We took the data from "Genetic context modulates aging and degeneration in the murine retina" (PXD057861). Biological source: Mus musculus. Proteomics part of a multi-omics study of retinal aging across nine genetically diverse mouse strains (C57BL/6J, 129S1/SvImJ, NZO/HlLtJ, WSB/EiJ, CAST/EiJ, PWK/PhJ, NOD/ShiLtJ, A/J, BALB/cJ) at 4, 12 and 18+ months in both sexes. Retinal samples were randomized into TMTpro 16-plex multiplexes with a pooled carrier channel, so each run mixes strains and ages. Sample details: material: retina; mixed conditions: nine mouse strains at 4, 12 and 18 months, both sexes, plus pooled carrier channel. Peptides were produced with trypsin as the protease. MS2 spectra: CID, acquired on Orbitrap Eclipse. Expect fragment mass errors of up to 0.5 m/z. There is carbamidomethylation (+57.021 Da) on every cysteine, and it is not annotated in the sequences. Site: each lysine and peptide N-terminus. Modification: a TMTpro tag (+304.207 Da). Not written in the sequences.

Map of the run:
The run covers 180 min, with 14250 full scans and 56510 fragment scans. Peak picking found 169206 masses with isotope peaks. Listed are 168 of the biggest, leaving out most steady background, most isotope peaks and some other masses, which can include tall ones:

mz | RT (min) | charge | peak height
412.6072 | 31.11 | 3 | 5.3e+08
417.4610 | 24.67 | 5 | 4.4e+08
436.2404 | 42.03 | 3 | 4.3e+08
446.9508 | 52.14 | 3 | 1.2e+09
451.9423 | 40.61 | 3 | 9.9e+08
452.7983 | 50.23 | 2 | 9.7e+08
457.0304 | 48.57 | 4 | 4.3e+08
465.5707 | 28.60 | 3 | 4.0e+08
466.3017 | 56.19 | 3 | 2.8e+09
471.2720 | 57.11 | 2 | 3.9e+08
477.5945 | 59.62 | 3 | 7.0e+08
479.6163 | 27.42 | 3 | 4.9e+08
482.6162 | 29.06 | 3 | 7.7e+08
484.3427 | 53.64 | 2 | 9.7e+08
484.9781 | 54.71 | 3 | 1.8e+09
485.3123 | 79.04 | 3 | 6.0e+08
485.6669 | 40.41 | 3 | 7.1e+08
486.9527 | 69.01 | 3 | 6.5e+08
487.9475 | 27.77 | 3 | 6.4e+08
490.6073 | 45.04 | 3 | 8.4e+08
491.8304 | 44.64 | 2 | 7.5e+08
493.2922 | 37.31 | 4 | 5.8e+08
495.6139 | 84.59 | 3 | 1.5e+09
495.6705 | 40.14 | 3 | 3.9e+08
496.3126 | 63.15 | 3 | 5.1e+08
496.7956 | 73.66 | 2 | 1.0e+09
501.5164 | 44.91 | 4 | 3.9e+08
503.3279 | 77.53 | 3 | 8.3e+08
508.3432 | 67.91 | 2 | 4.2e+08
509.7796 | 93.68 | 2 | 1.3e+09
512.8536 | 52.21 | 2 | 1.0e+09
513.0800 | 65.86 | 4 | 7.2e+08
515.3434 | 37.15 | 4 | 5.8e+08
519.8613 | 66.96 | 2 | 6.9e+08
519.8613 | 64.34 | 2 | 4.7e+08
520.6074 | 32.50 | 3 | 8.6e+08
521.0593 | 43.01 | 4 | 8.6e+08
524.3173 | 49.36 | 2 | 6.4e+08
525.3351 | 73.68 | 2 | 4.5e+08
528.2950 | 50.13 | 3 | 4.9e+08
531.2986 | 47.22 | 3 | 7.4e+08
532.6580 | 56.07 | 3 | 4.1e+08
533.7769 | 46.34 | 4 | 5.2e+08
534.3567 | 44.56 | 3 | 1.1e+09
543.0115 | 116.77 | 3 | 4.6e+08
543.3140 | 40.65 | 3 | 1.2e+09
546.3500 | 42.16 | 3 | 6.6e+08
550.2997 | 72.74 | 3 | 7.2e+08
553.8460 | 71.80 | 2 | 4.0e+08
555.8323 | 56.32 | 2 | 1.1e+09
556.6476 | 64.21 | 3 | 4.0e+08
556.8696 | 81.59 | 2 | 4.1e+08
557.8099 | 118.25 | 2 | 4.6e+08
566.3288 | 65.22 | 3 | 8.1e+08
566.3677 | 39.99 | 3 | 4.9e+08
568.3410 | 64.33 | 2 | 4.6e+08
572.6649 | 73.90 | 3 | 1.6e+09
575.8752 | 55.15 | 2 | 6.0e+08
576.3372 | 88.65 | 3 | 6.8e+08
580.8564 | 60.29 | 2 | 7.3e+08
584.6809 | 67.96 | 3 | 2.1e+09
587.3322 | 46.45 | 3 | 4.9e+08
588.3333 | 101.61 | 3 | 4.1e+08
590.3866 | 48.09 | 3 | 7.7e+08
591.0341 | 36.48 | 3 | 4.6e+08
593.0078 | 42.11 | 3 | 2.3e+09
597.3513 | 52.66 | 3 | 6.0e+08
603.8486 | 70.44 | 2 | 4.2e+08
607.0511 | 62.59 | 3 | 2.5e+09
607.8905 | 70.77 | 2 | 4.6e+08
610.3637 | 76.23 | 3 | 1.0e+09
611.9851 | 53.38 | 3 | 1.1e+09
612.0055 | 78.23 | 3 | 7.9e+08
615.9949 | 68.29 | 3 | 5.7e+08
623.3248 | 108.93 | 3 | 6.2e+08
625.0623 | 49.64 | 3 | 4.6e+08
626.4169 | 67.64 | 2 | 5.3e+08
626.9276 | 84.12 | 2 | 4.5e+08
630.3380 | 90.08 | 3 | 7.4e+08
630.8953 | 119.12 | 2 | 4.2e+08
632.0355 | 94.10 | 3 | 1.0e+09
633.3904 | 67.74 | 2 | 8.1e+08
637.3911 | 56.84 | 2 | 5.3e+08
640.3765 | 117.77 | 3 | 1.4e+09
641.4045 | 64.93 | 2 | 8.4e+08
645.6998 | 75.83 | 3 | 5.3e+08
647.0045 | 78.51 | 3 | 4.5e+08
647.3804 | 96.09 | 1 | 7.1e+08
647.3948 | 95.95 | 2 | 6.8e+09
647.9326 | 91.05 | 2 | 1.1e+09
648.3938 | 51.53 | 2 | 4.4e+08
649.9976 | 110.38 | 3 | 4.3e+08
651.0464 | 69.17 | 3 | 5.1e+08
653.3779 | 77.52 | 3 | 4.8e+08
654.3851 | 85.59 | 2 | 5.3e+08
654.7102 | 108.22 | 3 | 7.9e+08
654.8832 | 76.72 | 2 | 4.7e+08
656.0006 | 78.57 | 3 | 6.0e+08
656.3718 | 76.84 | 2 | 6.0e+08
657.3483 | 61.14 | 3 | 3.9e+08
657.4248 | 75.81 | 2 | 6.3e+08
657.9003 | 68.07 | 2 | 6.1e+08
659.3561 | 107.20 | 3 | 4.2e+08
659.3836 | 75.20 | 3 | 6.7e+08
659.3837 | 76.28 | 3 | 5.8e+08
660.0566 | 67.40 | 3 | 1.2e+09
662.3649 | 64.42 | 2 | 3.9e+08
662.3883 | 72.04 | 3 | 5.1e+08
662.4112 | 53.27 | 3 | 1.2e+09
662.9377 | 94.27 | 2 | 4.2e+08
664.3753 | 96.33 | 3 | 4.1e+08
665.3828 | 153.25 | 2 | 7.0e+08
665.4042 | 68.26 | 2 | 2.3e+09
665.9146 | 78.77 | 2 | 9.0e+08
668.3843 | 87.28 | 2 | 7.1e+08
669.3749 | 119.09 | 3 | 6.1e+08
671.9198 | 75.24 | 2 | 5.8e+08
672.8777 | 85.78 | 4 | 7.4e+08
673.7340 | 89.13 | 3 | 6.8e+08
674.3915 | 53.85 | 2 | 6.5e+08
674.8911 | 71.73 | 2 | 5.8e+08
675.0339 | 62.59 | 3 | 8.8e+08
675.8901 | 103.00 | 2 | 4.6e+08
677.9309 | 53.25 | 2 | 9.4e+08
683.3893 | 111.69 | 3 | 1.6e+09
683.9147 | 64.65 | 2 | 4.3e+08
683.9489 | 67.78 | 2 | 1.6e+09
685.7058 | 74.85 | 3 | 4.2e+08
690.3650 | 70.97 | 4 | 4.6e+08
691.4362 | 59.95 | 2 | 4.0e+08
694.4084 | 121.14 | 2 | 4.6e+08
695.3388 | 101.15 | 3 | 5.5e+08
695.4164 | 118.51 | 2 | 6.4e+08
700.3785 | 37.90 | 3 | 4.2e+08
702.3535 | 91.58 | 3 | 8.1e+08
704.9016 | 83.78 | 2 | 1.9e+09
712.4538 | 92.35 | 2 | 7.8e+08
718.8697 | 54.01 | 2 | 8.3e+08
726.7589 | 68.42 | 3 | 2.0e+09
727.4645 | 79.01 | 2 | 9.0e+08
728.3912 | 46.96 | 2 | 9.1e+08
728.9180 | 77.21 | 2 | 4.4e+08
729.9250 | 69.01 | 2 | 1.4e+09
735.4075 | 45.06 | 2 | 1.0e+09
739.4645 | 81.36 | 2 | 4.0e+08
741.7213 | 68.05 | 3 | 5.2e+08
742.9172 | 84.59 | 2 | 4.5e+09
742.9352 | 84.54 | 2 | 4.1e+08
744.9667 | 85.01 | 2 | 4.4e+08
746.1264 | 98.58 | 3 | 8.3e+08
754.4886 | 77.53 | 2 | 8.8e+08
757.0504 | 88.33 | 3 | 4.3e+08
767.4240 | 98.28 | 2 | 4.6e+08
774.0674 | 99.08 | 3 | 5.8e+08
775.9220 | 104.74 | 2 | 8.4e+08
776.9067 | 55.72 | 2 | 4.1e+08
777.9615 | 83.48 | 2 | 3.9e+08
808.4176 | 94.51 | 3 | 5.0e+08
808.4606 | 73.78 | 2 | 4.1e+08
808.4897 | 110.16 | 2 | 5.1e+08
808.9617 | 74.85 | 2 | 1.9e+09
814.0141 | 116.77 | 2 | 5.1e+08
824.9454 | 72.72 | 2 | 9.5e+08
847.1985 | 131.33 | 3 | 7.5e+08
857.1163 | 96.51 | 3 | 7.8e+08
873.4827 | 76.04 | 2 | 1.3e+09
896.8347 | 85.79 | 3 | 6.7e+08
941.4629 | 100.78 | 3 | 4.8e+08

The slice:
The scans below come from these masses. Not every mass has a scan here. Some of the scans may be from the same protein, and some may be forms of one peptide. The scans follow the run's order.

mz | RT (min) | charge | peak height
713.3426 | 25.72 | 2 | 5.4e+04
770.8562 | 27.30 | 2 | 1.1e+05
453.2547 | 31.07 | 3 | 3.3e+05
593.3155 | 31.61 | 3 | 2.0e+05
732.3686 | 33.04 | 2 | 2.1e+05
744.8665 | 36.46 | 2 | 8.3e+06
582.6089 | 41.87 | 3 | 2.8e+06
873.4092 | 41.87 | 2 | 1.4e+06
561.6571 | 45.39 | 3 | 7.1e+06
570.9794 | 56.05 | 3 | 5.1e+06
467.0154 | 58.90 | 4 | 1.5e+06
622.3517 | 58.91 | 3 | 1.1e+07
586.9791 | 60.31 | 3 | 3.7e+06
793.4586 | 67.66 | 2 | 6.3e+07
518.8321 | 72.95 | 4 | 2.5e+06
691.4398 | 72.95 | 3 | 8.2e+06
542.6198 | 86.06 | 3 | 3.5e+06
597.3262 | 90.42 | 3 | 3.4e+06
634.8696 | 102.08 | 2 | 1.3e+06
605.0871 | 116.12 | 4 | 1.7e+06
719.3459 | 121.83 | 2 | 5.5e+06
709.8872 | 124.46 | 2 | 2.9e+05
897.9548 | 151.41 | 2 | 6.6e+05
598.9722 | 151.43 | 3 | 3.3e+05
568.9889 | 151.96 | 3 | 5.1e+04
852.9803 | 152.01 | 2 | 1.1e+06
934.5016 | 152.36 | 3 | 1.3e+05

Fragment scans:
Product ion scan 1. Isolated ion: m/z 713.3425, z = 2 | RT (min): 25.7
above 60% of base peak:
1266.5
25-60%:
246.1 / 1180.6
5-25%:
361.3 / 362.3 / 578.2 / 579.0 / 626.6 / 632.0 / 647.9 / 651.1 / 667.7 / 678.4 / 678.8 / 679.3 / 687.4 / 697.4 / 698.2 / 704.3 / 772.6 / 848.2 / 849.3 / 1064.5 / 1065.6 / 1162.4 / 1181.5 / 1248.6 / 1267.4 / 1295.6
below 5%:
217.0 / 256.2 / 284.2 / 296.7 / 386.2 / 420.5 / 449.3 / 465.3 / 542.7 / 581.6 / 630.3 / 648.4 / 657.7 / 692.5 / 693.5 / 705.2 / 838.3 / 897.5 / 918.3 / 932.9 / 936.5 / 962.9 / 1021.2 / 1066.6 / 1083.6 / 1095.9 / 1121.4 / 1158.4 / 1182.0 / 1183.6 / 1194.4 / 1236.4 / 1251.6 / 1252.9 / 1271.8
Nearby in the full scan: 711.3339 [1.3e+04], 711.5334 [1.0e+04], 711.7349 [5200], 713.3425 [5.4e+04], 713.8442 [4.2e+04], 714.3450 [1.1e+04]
Ion assignments: 246.1 = y2, 361.3 = y3, 449.3 = b2, 578.2 = b3, 630.3 = y6-H2O, 679.3 = a4, 704.3 = precursor-H2O^2+, 848.2 = y8, 849.3 = b6, 918.3 = b7-H2O, 936.5 = b7, 1064.5 = y10, 1065.6 = b8, 1066.6 = b8 isotope, 1162.4 = b9-H2O, 1180.6 = b9, 1181.5 = b9 isotope, 1251.6 = b10
Sequence: GSEEAASEDAR
P(correct): 0.99

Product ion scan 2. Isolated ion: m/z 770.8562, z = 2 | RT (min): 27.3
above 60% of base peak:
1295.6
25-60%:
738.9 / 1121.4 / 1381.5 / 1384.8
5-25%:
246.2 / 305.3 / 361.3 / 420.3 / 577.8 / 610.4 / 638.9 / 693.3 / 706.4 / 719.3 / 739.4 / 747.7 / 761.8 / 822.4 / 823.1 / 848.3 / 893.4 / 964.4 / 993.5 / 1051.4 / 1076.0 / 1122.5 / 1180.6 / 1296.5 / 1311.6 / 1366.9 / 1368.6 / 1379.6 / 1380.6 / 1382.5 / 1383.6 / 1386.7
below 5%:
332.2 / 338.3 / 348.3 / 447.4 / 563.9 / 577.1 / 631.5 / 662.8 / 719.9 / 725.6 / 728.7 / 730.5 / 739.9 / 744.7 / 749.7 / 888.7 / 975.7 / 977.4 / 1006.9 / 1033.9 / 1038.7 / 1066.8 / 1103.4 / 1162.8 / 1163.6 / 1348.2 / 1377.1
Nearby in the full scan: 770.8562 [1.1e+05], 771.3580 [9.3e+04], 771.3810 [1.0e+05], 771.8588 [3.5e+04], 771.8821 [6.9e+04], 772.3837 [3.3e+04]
Relative to scan 1, this peptide measures about 115.03 Da heavier. The peaks in common include that scan's y2, y3 and y8. Moved by the same mass: that scan's b3 to 693.3 (b4 here), b6 to 964.4 (b7 here), b7 to 1051.4 (b8 here), b8 to 1180.6 (b9 here), b9 to 1295.6 (b10 here).
Ion assignments: 246.2 = y2, 361.3 = y3, 420.3 = b1, 577.1 = y5, 693.3 = b4, 719.3 = y7, 761.8 = precursor-H2O^2+, 822.4 = b5, 848.3 = y8, 893.4 = b6, 964.4 = b7, 977.4 = y9, 1051.4 = b8, 1103.4 = y11-H2O, 1121.4 = y11, 1122.5 = y11 isotope, 1180.6 = b9, 1295.6 = b10, 1296.5 = b10 isotope
Sequence: DGSEEAASEDAR
P(correct): 0.99

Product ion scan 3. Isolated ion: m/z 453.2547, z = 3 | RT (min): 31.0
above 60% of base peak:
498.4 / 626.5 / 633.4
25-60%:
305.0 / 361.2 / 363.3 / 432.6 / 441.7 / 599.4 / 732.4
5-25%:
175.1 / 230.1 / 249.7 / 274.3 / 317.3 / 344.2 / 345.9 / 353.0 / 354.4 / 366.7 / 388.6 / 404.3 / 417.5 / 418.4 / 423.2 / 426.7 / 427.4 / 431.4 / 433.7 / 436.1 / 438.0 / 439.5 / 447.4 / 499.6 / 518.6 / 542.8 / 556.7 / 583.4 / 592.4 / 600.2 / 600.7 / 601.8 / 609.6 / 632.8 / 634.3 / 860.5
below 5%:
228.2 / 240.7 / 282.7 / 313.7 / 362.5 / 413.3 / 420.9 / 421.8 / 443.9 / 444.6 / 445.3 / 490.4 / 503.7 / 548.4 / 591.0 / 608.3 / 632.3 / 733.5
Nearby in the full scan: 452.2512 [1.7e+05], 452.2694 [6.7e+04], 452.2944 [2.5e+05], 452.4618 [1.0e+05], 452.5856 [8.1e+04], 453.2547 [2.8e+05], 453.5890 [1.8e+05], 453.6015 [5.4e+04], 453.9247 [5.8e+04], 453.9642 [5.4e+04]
Ion assignments: 175.1 = y1, 249.7 = y4^2+, 274.3 = y2, 313.7 = y5^2+, 317.3 = b3^2+, 344.2 = y3-NH3, 361.2 = y3, 363.3 = y6^2+, 366.7 = b4^2+, 404.3 = b1, 420.9 = y7^2+, 421.8 = b5-H2O^2+, 447.4 = precursor-H2O^3+, 498.4 = y4, 592.4 = b8^2+, 608.3 = y5-H2O, 626.5 = y5, 633.4 = b3, 634.3 = b3 isotope, 732.4 = b4, 733.5 = b4 isotope, 860.5 = b5
Sequence: VNDVQHSVR
P(correct): 0.99

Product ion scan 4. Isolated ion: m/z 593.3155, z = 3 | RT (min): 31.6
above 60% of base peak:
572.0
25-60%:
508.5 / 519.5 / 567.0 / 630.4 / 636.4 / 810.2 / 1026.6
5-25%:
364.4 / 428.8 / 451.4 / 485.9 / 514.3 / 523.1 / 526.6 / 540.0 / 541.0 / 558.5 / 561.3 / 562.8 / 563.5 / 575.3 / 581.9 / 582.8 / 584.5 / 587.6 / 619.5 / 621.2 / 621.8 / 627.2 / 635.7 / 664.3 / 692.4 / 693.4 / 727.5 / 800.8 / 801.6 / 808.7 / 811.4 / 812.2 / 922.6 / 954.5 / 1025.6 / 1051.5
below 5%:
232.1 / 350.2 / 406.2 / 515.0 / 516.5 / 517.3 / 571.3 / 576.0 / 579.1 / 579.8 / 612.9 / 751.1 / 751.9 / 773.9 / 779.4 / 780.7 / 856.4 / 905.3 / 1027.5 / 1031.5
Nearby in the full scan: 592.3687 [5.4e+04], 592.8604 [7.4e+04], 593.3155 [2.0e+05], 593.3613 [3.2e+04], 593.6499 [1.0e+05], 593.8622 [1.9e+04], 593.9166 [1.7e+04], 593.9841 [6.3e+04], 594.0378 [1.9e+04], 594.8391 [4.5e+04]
Ion assignments: 364.4 = b4^2+, 428.8 = b5^2+, 451.4 = y1, 485.9 = b6^2+, 508.5 = y2, 514.3 = b7^2+, 519.5 = b2, 526.6 = y7^2+, 572.0 = b8^2+, 587.6 = precursor-H2O^3+, 619.5 = y3-NH3, 630.4 = y9^2+, 635.7 = b9^2+, 664.3 = b10^2+, 727.5 = b4, 856.4 = b5, 922.6 = y6, 1051.5 = y7
Sequence: VDAHENGDQGK
P(correct): 0.99

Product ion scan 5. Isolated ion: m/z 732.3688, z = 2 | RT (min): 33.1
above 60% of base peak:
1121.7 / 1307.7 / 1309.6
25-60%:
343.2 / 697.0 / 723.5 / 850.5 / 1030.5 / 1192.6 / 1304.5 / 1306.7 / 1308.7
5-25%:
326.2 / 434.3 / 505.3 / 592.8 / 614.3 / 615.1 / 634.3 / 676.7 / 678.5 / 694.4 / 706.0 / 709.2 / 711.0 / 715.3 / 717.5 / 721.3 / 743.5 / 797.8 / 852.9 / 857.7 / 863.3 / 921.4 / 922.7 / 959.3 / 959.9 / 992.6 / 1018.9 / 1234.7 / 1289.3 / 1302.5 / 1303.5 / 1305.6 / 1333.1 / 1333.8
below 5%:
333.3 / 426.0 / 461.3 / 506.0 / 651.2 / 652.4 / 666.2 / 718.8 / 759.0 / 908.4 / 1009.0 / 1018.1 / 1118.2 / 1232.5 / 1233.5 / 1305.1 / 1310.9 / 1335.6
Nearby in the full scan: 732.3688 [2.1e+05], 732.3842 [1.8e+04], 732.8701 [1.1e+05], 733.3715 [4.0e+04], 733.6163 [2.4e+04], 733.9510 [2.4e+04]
Ion assignments: 326.2 = y3-NH3, 343.2 = y3, 434.3 = b1, 505.3 = b2, 614.3 = y6, 721.3 = b4, 723.5 = precursor-H2O^2+, 743.5 = y7, 850.5 = b5, 921.4 = b6, 959.3 = y9, 992.6 = b7, 1030.5 = y10, 1121.7 = b8, 1192.6 = b9
Sequence: EASEEAAEAPR
P(correct): 0.99

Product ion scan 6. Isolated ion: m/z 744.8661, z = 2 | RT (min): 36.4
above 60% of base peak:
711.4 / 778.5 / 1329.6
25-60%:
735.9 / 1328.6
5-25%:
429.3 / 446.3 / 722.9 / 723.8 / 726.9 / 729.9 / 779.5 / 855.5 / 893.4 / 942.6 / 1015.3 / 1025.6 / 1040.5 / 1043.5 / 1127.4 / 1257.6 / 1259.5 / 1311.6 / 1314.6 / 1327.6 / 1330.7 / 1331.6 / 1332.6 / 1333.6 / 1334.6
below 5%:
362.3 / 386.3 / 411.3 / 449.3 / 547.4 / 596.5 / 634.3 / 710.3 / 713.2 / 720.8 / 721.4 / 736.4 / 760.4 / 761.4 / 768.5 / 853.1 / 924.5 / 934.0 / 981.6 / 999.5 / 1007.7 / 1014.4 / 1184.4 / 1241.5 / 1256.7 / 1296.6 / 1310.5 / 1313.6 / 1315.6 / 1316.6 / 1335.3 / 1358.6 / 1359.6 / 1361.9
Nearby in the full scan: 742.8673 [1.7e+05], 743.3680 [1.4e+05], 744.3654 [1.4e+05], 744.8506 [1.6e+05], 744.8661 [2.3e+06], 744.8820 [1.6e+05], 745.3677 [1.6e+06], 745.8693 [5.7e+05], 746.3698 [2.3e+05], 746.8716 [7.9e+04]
Ion assignments: 362.3 = b1, 429.3 = y4-NH3, 446.3 = y4, 449.3 = b2, 547.4 = y5, 596.5 = b3, 634.3 = y6, 711.4 = b4, 721.4 = y7, 735.9 = precursor-H2O^2+, 760.4 = y8-H2O, 768.5 = b5, 778.5 = y8, 779.5 = y8 isotope, 855.5 = b6, 893.4 = y9, 924.5 = b7-H2O, 942.6 = b7, 1025.6 = b8-H2O, 1040.5 = y10, 1043.5 = b8, 1296.6 = b11-H2O, 1314.6 = b11, 1315.6 = b11 isotope
Sequence: GSFDGSSTPSSR
P(correct): 0.99

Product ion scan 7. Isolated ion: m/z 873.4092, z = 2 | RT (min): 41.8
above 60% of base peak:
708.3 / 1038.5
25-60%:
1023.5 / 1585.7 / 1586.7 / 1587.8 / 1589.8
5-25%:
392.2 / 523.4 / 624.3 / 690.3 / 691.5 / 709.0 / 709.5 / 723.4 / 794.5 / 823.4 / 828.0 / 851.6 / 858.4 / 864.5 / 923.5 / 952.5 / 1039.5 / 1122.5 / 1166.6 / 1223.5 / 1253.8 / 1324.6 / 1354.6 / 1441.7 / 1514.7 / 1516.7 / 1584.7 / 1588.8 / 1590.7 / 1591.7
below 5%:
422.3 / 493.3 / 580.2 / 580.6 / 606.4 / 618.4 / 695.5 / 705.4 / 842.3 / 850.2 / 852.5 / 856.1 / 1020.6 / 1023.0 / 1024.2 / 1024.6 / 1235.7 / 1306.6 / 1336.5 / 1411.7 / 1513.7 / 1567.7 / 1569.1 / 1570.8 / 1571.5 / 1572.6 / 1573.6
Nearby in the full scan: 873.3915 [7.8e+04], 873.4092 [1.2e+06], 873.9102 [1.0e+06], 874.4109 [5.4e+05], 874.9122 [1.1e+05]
Ion assignments: 392.2 = b1, 422.3 = y3, 493.3 = y4, 523.4 = b2, 580.2 = y5, 606.4 = b3-H2O, 624.3 = b3, 690.3 = y6-H2O, 695.5 = a4, 705.4 = b4-H2O, 708.3 = y6, 723.4 = b4, 794.5 = b5, 823.4 = y7, 864.5 = precursor-H2O^2+, 923.5 = b6, 952.5 = y8, 1020.6 = b7-H2O, 1023.5 = y9, 1038.5 = b7, 1039.5 = b7 isotope, 1122.5 = y10, 1166.6 = b8, 1223.5 = y11, 1235.7 = b9-H2O, 1253.8 = b9, 1306.6 = b10-H2O, 1324.6 = b10, 1354.6 = y12, 1411.7 = b11
Sequence: SMTVAEDQSASCR
P(correct): 0.99

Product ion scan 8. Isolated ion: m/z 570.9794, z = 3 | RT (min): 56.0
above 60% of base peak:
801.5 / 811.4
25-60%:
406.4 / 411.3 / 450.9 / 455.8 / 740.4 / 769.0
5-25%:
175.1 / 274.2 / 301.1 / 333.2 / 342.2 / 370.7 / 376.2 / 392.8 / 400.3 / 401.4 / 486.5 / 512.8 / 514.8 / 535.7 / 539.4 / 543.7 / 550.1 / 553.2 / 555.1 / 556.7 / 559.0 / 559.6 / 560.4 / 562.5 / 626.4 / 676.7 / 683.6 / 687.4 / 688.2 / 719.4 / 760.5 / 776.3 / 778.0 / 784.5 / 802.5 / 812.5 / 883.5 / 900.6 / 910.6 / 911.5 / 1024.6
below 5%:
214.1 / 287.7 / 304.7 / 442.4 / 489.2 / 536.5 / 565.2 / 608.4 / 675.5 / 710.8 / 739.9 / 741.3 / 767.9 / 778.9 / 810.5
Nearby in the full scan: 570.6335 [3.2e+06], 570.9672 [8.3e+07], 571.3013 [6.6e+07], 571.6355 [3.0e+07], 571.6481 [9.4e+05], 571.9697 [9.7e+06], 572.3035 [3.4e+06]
Ion assignments: 175.1 = y1, 274.2 = y2, 287.7 = y4^2+, 301.1 = y7^3+, 370.7 = b5^2+, 376.2 = b1, 401.4 = y6^2+, 406.4 = b6^2+, 411.3 = y3, 450.9 = y7^2+, 455.8 = b7^2+, 486.5 = y8^2+, 512.8 = b8^2+, 514.8 = y9^2+, 539.4 = b2, 608.4 = b3-H2O, 626.4 = b3, 687.4 = y5, 688.2 = y5 isotope, 719.4 = b11^2+, 740.4 = b5, 741.3 = b5 isotope, 769.0 = b12^2+, 784.5 = y6-NH3, 801.5 = y6, 802.5 = y6 isotope, 811.4 = b6, 812.5 = b6 isotope, 883.5 = y7-NH3, 900.6 = y7, 910.6 = b7, 911.5 = b7 isotope, 1024.6 = b8
Sequence: AYSGGAVNLYHVR
P(correct): 0.99

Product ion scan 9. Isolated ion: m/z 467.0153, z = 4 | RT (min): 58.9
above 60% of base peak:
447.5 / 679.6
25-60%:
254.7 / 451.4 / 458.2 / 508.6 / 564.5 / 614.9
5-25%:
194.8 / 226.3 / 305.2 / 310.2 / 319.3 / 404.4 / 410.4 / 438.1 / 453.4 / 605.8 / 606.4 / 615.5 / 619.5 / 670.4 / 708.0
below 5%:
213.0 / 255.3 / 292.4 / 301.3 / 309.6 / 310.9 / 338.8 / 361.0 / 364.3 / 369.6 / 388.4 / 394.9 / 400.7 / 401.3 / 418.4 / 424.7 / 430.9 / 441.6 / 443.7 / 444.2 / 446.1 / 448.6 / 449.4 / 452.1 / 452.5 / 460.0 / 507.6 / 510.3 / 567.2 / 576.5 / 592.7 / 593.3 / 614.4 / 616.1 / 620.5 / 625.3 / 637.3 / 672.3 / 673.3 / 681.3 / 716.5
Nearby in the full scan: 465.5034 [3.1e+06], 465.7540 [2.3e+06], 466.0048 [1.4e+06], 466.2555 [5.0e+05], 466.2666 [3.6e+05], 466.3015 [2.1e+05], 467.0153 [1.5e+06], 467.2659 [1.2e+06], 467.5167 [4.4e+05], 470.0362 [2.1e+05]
Ion assignments: 226.3 = y1^2+, 319.3 = y3^2+, 447.5 = b2, 448.6 = b2 isotope, 451.4 = y1, 508.6 = y2, 564.5 = b8^2+, 576.5 = b3, 614.9 = b9^2+, 619.5 = y3-H2O, 620.5 = y3-H2O isotope, 679.6 = b10^2+, 708.0 = b11^2+
Sequence: AAEFHPGLTEGK
P(correct): 0.99

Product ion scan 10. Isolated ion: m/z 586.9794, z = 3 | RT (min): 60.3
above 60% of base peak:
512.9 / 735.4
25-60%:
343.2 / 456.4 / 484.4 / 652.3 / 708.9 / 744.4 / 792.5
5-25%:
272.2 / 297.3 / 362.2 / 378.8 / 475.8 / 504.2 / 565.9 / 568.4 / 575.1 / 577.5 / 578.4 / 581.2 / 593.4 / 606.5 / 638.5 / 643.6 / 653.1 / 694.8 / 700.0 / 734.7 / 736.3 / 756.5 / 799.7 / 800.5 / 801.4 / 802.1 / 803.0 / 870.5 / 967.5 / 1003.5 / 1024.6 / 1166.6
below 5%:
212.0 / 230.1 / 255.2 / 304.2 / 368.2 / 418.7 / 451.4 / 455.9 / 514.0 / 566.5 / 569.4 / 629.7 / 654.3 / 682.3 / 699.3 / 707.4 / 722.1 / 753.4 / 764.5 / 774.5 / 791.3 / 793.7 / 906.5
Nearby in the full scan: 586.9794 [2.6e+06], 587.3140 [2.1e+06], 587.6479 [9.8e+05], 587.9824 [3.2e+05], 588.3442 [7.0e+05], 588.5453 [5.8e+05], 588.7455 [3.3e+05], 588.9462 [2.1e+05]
Ion assignments: 255.2 = y2-NH3, 272.2 = y2, 297.3 = y5^2+, 343.2 = y3, 362.2 = b1, 378.8 = y6^2+, 456.4 = y4, 484.4 = y8^2+, 504.2 = y9-NH3^2+ or y9-H2O^2+, 512.9 = y9^2+, 568.4 = y10-H2O^2+, 577.5 = y10^2+, 581.2 = precursor-H2O^3+, 593.4 = y5, 606.5 = b3, 643.6 = b9-H2O^2+, 652.3 = b9^2+, 699.3 = y12^2+, 708.9 = b10^2+, 735.4 = b4, 736.3 = b4 isotope, 744.4 = b11^2+, 756.5 = y6, 764.5 = a5, 774.5 = b5-H2O, 792.5 = b5, 793.7 = b5 isotope, 870.5 = y7, 967.5 = y8, 1003.5 = b7, 1024.6 = y9, 1166.6 = b8
Sequence: GPFEGPNYHIAPR
P(correct): 0.99

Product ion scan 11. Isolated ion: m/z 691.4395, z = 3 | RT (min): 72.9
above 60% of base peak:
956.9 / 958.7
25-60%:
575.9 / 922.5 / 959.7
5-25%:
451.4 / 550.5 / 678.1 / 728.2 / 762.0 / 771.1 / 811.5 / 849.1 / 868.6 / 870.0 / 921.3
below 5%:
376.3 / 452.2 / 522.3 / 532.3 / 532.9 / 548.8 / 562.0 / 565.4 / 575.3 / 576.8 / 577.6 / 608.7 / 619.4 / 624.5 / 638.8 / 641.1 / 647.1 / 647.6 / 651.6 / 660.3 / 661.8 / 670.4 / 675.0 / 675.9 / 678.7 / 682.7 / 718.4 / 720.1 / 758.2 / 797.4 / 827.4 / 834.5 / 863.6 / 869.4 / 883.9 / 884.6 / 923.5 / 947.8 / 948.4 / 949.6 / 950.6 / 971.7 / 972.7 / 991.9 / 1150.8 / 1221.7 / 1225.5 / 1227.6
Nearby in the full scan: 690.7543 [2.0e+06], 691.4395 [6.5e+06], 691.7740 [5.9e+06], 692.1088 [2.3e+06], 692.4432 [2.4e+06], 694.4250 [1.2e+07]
Ion assignments: 376.3 = b1, 451.4 = y1, 550.5 = y2, 575.9 = b6^2+, 619.4 = b4, 624.5 = b7^2+, 678.1 = y6^2+, 718.4 = b5, 771.1 = y8^2+, 811.5 = b10^2+ or y9-H2O^2+, 849.1 = y10^2+, 922.5 = y5, 923.5 = y5 isotope, 1150.8 = b6
Sequence: AGVSVKPFQVK
P(correct): 0.99

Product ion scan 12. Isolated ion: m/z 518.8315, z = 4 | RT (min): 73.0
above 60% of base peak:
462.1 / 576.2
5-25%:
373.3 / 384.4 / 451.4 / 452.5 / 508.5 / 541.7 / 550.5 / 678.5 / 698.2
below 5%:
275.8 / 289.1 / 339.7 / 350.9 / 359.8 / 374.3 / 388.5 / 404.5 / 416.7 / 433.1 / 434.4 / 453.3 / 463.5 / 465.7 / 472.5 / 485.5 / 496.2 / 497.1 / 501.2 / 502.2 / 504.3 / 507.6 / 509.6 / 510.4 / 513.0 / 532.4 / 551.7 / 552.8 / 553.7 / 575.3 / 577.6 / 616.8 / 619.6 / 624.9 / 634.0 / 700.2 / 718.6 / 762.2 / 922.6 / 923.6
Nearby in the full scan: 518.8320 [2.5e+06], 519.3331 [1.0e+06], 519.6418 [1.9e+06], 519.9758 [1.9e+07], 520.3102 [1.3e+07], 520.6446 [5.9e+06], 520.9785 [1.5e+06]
Same neutral mass as scan 11, at another charge and at about the same time. The peaks in common include that scan's b4, b6^2+, y1, y2 and y5.
Ion assignments: 350.9 = b5-H2O^2+, 451.4 = y1, 452.5 = y1 isotope, 462.1 = y5^2+, 550.5 = y2, 576.2 = b6^2+, 619.6 = b4, 678.5 = y3, 698.2 = b8^2+, 922.6 = y5, 923.6 = y5 isotope
Sequence: AGVSVKPFQVK
P(correct): 0.99

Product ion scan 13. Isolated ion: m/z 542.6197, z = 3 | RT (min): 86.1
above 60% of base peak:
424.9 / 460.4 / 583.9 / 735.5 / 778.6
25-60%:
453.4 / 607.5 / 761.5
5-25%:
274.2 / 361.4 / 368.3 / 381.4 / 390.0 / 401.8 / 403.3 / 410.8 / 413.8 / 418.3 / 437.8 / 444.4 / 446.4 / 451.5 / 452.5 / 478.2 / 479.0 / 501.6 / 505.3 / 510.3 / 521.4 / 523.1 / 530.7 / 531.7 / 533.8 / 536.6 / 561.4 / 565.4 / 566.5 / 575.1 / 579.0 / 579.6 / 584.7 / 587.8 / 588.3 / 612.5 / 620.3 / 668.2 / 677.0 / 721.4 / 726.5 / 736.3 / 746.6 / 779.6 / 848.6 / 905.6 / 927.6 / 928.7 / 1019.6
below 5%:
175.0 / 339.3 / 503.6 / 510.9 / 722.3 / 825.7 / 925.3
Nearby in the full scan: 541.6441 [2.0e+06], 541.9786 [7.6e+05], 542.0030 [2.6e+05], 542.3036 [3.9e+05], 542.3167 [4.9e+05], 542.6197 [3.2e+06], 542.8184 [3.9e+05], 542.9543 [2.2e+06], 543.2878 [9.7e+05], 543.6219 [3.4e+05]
Ion assignments: 274.2 = y2, 361.4 = y6^2+, 390.0 = y7^2+, 403.3 = y3, 418.3 = b1, 424.9 = b5^2+, 444.4 = b6-H2O^2+, 446.4 = y8^2+, 453.4 = b6^2+, 460.4 = y4, 505.3 = b2, 510.3 = b7^2+, 561.4 = y10^2+, 575.1 = b8-H2O^2+, 583.9 = b8^2+, 607.5 = y5, 612.5 = b9^2+, 668.2 = b10-H2O^2+, 677.0 = b10^2+, 721.4 = y6, 722.3 = y6 isotope, 726.5 = b11^2+, 735.5 = b4, 736.3 = b4 isotope, 778.6 = y7, 779.6 = y7 isotope, 848.6 = b5, 905.6 = b6, 1019.6 = b7
Sequence: LSDDIGNFGEVR
P(correct): 0.99

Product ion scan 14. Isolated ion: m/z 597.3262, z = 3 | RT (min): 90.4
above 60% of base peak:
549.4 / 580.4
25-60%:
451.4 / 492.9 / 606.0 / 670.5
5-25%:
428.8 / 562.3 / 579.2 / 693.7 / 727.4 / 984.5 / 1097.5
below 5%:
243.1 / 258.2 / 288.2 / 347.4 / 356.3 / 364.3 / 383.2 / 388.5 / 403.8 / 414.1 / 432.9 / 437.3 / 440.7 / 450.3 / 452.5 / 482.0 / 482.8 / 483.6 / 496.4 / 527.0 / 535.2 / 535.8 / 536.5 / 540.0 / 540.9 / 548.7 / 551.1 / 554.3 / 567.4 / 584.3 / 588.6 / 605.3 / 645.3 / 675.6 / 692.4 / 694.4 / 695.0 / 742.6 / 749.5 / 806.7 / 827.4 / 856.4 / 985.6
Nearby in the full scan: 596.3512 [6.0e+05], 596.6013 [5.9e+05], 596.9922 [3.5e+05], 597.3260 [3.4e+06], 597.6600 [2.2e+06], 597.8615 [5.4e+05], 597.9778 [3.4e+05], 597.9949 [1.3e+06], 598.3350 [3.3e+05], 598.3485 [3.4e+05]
Ion assignments: 347.4 = y3^2+, 403.8 = y4^2+, 428.8 = b4^2+, 451.4 = y1, 452.5 = y1 isotope, 492.9 = b5^2+, 549.4 = b6^2+, 562.3 = y2-H2O, 567.4 = b2, 580.4 = y2, 606.0 = b7^2+, 670.5 = b8^2+, 693.7 = y3, 727.4 = b3, 856.4 = b4, 984.5 = b5, 985.6 = b5 isotope, 1097.5 = b6
Sequence: DFCEQLLEK
P(correct): 0.99

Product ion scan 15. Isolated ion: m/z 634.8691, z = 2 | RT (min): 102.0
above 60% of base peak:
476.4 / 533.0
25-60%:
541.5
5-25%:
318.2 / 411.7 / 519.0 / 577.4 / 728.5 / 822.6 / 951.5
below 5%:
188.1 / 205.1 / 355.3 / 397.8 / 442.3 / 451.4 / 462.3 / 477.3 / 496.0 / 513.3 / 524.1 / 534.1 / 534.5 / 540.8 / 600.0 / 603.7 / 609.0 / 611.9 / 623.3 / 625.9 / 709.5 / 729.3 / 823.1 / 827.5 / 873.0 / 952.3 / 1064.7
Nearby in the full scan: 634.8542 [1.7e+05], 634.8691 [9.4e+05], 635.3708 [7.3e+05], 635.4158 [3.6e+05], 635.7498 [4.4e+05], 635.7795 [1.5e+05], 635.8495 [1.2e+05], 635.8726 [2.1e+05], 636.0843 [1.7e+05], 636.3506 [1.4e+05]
Ion assignments: 318.2 = y2, 355.3 = b4^2+, 411.7 = b5^2+, 442.3 = b1, 476.4 = b6^2+, 533.0 = b7^2+, 541.5 = b2, 625.9 = precursor-H2O^2+, 709.5 = b4, 728.5 = y6, 729.3 = y6 isotope, 822.6 = b5, 827.5 = y7, 951.5 = b6, 1064.7 = b7
Sequence: HVPALELW
P(correct): 0.99

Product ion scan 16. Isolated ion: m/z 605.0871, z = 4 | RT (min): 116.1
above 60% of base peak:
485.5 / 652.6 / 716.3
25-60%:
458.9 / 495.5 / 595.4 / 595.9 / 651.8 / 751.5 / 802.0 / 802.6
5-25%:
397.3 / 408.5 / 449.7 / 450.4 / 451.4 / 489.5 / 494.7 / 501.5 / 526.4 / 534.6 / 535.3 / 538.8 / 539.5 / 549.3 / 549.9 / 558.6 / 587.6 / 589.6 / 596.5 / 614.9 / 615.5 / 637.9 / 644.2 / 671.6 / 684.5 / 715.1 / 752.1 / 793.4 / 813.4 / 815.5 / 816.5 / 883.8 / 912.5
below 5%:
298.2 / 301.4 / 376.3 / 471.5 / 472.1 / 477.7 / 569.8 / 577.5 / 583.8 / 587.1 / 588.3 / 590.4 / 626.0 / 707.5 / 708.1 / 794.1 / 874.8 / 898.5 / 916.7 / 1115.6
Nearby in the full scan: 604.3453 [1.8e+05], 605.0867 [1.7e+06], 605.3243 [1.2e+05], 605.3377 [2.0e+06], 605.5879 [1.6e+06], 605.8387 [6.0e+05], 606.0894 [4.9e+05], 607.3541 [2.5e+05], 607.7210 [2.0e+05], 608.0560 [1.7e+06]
Ion assignments: 376.3 = b1, 458.9 = b5^2+, 471.5 = b2-H2O, 489.5 = b2, 495.5 = y8^2+ or y13-H2O^3+, 589.6 = y15^3+, 595.4 = y10^2+, 651.8 = y11^2+, 671.6 = b9^2+, 715.1 = b10^2+, 716.3 = y12^2+, 751.5 = y13^2+, 802.0 = y14^2+, 815.5 = b4, 816.5 = b4 isotope, 883.8 = y15^2+, 898.5 = b5-H2O, 916.7 = b5, 1115.6 = b7
Sequence: AIYYTAQIISGLEHLHQR
P(correct): 0.99

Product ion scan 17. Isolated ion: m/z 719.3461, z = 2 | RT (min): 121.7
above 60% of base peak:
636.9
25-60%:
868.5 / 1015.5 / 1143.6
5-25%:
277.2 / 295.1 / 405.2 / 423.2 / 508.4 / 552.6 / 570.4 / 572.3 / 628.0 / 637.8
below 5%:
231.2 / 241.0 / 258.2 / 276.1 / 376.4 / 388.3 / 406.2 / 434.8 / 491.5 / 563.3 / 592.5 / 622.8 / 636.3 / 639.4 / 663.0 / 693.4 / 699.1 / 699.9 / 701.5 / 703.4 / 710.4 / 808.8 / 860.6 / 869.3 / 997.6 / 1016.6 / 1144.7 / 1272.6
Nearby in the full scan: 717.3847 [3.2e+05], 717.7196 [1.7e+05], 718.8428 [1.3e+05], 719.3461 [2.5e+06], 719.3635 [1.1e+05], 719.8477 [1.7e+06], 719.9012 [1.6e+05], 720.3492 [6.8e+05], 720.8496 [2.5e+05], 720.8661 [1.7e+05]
Ion assignments: 277.2 = y2-H2O, 295.1 = y2, 405.2 = y3-H2O, 423.2 = y3, 570.4 = y4, 592.5 = b3, 868.5 = b5, 869.3 = b5 isotope, 1015.5 = b6, 1016.6 = b6 isotope, 1143.6 = b7, 1144.7 = b7 isotope
Sequence: ADTEFFQEF
P(correct): 0.99

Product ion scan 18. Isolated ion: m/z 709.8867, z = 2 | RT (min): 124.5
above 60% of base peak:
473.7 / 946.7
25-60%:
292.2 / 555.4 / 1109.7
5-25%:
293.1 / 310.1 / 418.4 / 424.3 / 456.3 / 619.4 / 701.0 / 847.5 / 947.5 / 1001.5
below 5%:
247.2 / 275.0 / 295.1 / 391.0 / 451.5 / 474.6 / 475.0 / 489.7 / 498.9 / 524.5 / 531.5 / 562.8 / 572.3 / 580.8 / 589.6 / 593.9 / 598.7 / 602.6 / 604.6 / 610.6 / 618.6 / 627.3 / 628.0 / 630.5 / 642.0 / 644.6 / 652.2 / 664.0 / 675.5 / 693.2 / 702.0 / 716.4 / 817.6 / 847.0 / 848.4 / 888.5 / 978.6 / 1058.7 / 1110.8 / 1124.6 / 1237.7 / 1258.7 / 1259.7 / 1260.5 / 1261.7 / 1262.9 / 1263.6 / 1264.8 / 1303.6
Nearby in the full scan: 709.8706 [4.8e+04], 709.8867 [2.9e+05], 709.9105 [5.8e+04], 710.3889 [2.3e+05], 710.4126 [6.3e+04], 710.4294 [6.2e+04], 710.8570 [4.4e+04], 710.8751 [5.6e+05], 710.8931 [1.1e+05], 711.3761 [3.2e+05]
Ion assignments: 292.2 = y2-H2O, 310.1 = y2, 418.4 = b1, 456.3 = y3-NH3, 531.5 = b2, 572.3 = y4, 602.6 = b3, 701.0 = precursor-H2O^2+, 716.4 = b4, 847.5 = b5, 848.4 = b5 isotope, 946.7 = b6, 947.5 = b6 isotope, 1001.5 = y8, 1109.7 = b7, 1110.8 = b7 isotope, 1237.7 = b8
Sequence: LLANMVYQY
P(correct): 0.99

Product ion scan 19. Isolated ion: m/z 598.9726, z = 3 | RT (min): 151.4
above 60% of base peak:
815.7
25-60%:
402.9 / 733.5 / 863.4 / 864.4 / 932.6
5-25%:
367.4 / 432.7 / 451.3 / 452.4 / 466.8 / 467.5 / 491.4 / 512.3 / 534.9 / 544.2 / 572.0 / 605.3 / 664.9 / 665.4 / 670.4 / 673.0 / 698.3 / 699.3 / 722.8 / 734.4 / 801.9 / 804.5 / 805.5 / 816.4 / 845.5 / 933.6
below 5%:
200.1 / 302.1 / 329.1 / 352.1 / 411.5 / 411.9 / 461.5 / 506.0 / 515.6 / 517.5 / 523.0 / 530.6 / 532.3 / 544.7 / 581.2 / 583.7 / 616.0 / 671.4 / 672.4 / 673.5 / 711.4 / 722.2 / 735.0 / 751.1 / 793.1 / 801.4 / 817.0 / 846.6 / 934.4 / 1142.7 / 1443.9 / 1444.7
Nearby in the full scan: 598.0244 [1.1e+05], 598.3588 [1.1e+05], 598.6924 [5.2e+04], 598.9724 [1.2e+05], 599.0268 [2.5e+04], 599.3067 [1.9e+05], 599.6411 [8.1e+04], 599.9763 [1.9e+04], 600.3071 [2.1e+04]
Ion assignments: 402.9 = b4^2+, 466.8 = b5^2+, 491.4 = b1, 572.0 = b7^2+, 664.9 = b9^2+, 722.8 = b10^2+, 733.5 = b3, 734.4 = b3 isotope, 804.5 = b4, 815.7 = b11^2+, 845.5 = y7-H2O, 846.6 = y7-H2O isotope, 863.4 = y7, 932.6 = b5, 933.6 = b5 isotope, 1142.7 = b7, 1443.9 = b10, 1444.7 = b10 isotope
Sequence: WLEAQPIGEDWF
P(correct): 0.99

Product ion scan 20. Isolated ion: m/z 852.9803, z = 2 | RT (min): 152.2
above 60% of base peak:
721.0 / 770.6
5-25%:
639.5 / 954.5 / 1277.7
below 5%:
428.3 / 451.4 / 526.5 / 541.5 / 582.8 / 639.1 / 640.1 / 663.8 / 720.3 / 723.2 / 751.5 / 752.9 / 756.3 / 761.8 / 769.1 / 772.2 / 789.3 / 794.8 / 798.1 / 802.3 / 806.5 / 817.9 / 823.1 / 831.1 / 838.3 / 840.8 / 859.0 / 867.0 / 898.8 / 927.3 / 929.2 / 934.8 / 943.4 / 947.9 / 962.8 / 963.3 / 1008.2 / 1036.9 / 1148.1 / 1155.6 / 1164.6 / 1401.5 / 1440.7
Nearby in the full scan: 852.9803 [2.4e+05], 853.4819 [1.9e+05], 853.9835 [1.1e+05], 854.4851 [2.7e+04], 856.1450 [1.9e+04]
Ion assignments: 428.3 = y3, 639.5 = b9^2+, 751.5 = y6, 954.5 = b6, 1164.6 = b8, 1277.7 = b9
Sequence: SATIYNPIIYVF
P(correct): 0.90

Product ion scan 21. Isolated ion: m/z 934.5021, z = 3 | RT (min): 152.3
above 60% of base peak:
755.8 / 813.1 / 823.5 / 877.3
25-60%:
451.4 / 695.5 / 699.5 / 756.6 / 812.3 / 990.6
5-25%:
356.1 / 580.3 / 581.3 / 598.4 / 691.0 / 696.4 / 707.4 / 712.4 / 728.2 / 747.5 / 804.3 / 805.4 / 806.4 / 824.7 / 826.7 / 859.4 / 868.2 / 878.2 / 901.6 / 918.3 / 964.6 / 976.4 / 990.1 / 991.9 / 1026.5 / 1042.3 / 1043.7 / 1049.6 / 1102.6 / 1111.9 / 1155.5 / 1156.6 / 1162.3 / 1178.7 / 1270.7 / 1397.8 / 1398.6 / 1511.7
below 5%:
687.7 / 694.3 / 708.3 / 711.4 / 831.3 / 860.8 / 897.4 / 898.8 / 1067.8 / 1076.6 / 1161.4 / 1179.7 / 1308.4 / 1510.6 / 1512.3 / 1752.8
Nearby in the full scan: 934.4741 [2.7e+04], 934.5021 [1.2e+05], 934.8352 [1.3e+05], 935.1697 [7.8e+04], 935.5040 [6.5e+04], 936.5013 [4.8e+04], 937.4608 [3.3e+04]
Ion assignments: 451.4 = y1, 580.3 = y2, 581.3 = y2 isotope, 695.5 = y3, 696.4 = y3 isotope, 699.5 = b9^2+, 707.4 = b3, 755.8 = b10^2+, 804.3 = b4-H2O, 805.4 = y4-H2O or b4-NH3, 812.3 = b11^2+, 823.5 = y4, 824.7 = y4 isotope, 868.2 = b12-H2O^2+, 877.3 = b12^2+, 990.1 = b14^2+, 1042.3 = b6, 1049.6 = y6, 1102.6 = b16-H2O^2+, 1155.5 = b7, 1178.7 = y7, 1179.7 = y7 isotope, 1397.8 = b9, 1398.6 = b9 isotope, 1510.6 = b10, 1752.8 = b12
Sequence: CIEDGYINQLLEIIQDEK
P(correct): 0.99

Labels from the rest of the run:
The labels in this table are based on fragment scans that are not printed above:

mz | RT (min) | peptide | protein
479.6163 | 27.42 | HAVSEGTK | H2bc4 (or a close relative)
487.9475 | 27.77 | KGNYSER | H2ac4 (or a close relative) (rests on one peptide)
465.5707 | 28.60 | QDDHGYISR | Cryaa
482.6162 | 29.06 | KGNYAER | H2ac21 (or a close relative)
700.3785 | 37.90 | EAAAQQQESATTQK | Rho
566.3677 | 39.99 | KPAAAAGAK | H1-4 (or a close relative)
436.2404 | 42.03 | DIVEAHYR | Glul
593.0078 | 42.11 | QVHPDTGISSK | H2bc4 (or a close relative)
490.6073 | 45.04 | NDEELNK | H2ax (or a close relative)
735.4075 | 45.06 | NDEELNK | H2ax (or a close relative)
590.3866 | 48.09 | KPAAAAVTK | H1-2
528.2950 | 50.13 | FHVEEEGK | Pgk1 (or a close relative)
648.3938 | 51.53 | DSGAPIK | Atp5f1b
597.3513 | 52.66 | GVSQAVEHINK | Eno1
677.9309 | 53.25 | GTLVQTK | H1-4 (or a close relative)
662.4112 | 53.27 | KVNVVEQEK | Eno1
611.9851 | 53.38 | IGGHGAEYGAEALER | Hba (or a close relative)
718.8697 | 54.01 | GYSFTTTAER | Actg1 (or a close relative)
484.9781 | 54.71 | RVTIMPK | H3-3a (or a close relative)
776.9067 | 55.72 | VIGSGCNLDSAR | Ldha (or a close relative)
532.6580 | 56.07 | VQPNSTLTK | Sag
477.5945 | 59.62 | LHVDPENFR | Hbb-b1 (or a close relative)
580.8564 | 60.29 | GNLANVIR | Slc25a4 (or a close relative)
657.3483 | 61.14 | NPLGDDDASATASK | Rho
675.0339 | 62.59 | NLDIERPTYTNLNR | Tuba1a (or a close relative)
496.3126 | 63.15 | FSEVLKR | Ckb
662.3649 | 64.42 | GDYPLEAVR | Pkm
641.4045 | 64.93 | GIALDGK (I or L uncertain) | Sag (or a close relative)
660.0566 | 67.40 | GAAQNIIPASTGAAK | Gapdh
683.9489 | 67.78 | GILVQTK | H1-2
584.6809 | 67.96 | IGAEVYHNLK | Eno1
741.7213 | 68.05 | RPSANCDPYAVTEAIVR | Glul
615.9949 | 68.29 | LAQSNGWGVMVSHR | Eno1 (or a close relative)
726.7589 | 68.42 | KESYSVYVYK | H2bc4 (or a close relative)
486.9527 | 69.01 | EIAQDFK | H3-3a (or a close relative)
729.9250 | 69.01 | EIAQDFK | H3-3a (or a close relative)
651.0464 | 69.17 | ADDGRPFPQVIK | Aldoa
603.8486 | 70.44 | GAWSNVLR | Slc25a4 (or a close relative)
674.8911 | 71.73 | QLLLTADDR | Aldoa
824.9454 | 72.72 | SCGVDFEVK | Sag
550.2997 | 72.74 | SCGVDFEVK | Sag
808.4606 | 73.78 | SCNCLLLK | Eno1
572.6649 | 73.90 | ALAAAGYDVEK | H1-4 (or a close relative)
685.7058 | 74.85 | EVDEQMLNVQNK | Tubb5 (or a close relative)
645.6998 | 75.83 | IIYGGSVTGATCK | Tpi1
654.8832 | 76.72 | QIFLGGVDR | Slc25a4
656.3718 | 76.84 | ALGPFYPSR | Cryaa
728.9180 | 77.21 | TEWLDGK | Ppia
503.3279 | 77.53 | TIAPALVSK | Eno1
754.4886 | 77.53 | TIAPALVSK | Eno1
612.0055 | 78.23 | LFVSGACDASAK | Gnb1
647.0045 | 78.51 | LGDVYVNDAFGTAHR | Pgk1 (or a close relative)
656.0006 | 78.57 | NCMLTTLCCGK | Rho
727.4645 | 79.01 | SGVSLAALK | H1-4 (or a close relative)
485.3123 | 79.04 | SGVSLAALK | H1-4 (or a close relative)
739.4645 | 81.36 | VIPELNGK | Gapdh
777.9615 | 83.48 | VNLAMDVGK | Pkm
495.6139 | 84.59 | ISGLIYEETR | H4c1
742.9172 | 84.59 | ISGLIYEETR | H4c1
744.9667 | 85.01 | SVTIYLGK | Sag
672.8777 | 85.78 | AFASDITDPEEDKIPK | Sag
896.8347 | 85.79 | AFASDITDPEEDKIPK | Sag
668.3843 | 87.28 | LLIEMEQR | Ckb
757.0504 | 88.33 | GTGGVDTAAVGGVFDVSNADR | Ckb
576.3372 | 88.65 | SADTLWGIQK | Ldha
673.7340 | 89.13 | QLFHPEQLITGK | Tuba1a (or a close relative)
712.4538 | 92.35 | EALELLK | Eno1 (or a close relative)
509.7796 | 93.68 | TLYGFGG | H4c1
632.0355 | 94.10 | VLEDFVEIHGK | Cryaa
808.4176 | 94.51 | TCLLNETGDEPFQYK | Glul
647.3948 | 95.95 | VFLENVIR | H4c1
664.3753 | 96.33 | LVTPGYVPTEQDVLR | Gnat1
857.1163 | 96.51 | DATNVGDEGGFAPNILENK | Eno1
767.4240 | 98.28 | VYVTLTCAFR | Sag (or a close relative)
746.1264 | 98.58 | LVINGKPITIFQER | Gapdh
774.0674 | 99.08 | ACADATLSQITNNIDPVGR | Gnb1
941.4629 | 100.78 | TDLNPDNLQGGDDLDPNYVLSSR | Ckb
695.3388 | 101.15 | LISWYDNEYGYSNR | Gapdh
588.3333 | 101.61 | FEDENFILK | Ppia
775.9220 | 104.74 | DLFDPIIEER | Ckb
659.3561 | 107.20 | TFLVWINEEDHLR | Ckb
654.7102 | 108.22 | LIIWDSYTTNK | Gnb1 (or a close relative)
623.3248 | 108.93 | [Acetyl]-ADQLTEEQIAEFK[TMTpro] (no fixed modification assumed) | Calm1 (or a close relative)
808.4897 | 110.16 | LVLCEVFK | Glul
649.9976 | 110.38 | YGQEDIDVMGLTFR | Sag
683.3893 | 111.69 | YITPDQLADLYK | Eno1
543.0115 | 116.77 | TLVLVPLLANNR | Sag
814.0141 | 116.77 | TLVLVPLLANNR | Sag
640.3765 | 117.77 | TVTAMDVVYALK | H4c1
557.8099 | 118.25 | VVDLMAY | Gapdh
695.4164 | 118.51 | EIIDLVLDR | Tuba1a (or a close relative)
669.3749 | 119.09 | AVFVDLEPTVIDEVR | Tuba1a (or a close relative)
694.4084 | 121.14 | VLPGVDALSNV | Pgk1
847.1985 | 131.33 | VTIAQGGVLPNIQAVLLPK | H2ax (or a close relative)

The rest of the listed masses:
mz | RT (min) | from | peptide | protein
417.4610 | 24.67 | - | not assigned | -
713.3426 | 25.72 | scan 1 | GSEEAASEDAR | Clic6
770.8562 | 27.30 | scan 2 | DGSEEAASEDAR | Clic6
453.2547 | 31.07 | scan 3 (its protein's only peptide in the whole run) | VNDVQHSVR | Ahi1 (rests on one peptide)
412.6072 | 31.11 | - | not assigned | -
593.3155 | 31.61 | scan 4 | VDAHENGDQGK | Clic6
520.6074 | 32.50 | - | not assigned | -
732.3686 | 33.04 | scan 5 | EASEEAAEAPR | Clic6
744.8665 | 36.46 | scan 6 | GSFDGSSTPSSR | Grk1
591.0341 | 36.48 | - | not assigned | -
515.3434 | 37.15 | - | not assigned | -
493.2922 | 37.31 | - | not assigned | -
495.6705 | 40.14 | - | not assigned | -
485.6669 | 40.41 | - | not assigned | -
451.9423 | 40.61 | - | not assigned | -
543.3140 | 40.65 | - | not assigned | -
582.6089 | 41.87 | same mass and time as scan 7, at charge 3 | SMTVAEDQSASCR | Map4
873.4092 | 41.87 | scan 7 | SMTVAEDQSASCR | Map4
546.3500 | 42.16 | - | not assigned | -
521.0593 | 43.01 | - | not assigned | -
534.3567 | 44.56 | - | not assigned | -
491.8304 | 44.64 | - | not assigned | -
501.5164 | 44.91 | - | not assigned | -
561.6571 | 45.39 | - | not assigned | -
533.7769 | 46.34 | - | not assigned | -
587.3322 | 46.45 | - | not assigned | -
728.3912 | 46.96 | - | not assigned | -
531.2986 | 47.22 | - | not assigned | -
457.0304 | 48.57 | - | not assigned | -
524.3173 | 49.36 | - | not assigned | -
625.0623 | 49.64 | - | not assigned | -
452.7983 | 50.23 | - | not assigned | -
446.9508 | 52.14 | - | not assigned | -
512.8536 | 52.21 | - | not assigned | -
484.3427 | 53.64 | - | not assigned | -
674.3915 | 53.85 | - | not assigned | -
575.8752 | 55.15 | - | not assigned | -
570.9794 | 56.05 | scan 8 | AYSGGAVNLYHVR | Psmb5
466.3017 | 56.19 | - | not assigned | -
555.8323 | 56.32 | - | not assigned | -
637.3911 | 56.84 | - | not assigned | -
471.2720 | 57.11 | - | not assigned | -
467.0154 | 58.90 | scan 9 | AAEFHPGLTEGK | Map4
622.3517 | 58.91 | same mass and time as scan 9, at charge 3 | AAEFHPGLTEGK | Map4
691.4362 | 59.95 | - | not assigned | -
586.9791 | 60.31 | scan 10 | GPFEGPNYHIAPR | Opn1mw
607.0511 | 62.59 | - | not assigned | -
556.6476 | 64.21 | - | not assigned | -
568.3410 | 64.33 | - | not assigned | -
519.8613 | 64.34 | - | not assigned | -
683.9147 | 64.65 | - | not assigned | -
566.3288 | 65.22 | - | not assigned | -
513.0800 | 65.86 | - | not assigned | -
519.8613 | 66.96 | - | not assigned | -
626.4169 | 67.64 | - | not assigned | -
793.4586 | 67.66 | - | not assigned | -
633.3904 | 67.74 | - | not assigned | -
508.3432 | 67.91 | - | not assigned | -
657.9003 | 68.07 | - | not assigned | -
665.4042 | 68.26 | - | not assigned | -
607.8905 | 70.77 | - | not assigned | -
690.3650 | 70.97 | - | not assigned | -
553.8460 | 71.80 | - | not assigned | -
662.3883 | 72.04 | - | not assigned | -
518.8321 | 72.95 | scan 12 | AGVSVKPFQVK | Top2b
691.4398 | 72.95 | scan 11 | AGVSVKPFQVK | Top2b
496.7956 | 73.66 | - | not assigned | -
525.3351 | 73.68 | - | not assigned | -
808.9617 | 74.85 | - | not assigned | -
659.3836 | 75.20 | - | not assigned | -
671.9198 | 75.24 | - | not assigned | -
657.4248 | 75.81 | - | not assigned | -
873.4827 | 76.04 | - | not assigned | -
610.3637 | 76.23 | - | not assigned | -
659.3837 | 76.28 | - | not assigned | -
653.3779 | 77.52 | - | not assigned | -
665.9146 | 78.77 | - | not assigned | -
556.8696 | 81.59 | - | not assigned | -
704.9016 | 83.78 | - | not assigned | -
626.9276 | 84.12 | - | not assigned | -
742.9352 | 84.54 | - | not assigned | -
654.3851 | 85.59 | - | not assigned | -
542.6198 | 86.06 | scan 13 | LSDDIGNFGEVR | Slc6a9
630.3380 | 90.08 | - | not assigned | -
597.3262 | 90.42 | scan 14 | DFCEQLLEK | Grk1
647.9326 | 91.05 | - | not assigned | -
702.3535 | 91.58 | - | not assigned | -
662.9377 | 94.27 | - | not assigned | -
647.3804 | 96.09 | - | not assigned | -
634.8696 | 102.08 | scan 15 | HVPALELW | Grk1
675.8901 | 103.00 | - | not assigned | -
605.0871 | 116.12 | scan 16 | AIYYTAQIISGLEHLHQR | Grk1
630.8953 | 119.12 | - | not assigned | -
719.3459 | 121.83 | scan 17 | ADTEFFQEF | Grk1
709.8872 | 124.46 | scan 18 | LLANMVYQY | Psmb5
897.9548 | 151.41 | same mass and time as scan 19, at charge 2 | WLEAQPIGEDWF | Grk1
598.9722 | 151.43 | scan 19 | WLEAQPIGEDWF | Grk1
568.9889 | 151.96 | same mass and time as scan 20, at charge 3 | SATIYNPIIYVF | Opn1mw
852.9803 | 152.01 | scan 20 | SATIYNPIIYVF | Opn1mw
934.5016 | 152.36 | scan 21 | CIEDGYINQLLEIIQDEK | Glmn
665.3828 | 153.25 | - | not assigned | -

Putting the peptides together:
- Scans 1, 2, 4 and 5: 4 peptides of Chloride intracellular channel protein 6 (Clic6, Q8BHB9). These scans cover residues 38-48 and 250-272 of its 596 residues.
- Scans 6, 14, 15, 16, 17 and 19: 6 peptides of Rhodopsin kinase GRK1 (Grk1, Q9WVL4). These scans cover residues 20-31, 82-89, 179-190, 294-311, 425-433 and 501-509 of its 564 residues.
- Scans 7 and 9: 2 peptides of Microtubule-associated protein (Map4, E9PZ43). These scans cover residues 130-141 and 352-364 of its 933 residues.
- Scans 8 and 18: 2 peptides of Proteasome subunit beta type-5 (Psmb5, O55234). These scans cover residues 141-149 and 227-239 of its 264 residues.
- Scans 10 and 20: 2 peptides of Medium-wave-sensitive opsin 1 (Opn1mw, O35599). These scans cover residues 33-45 and 308-319 of its 359 residues.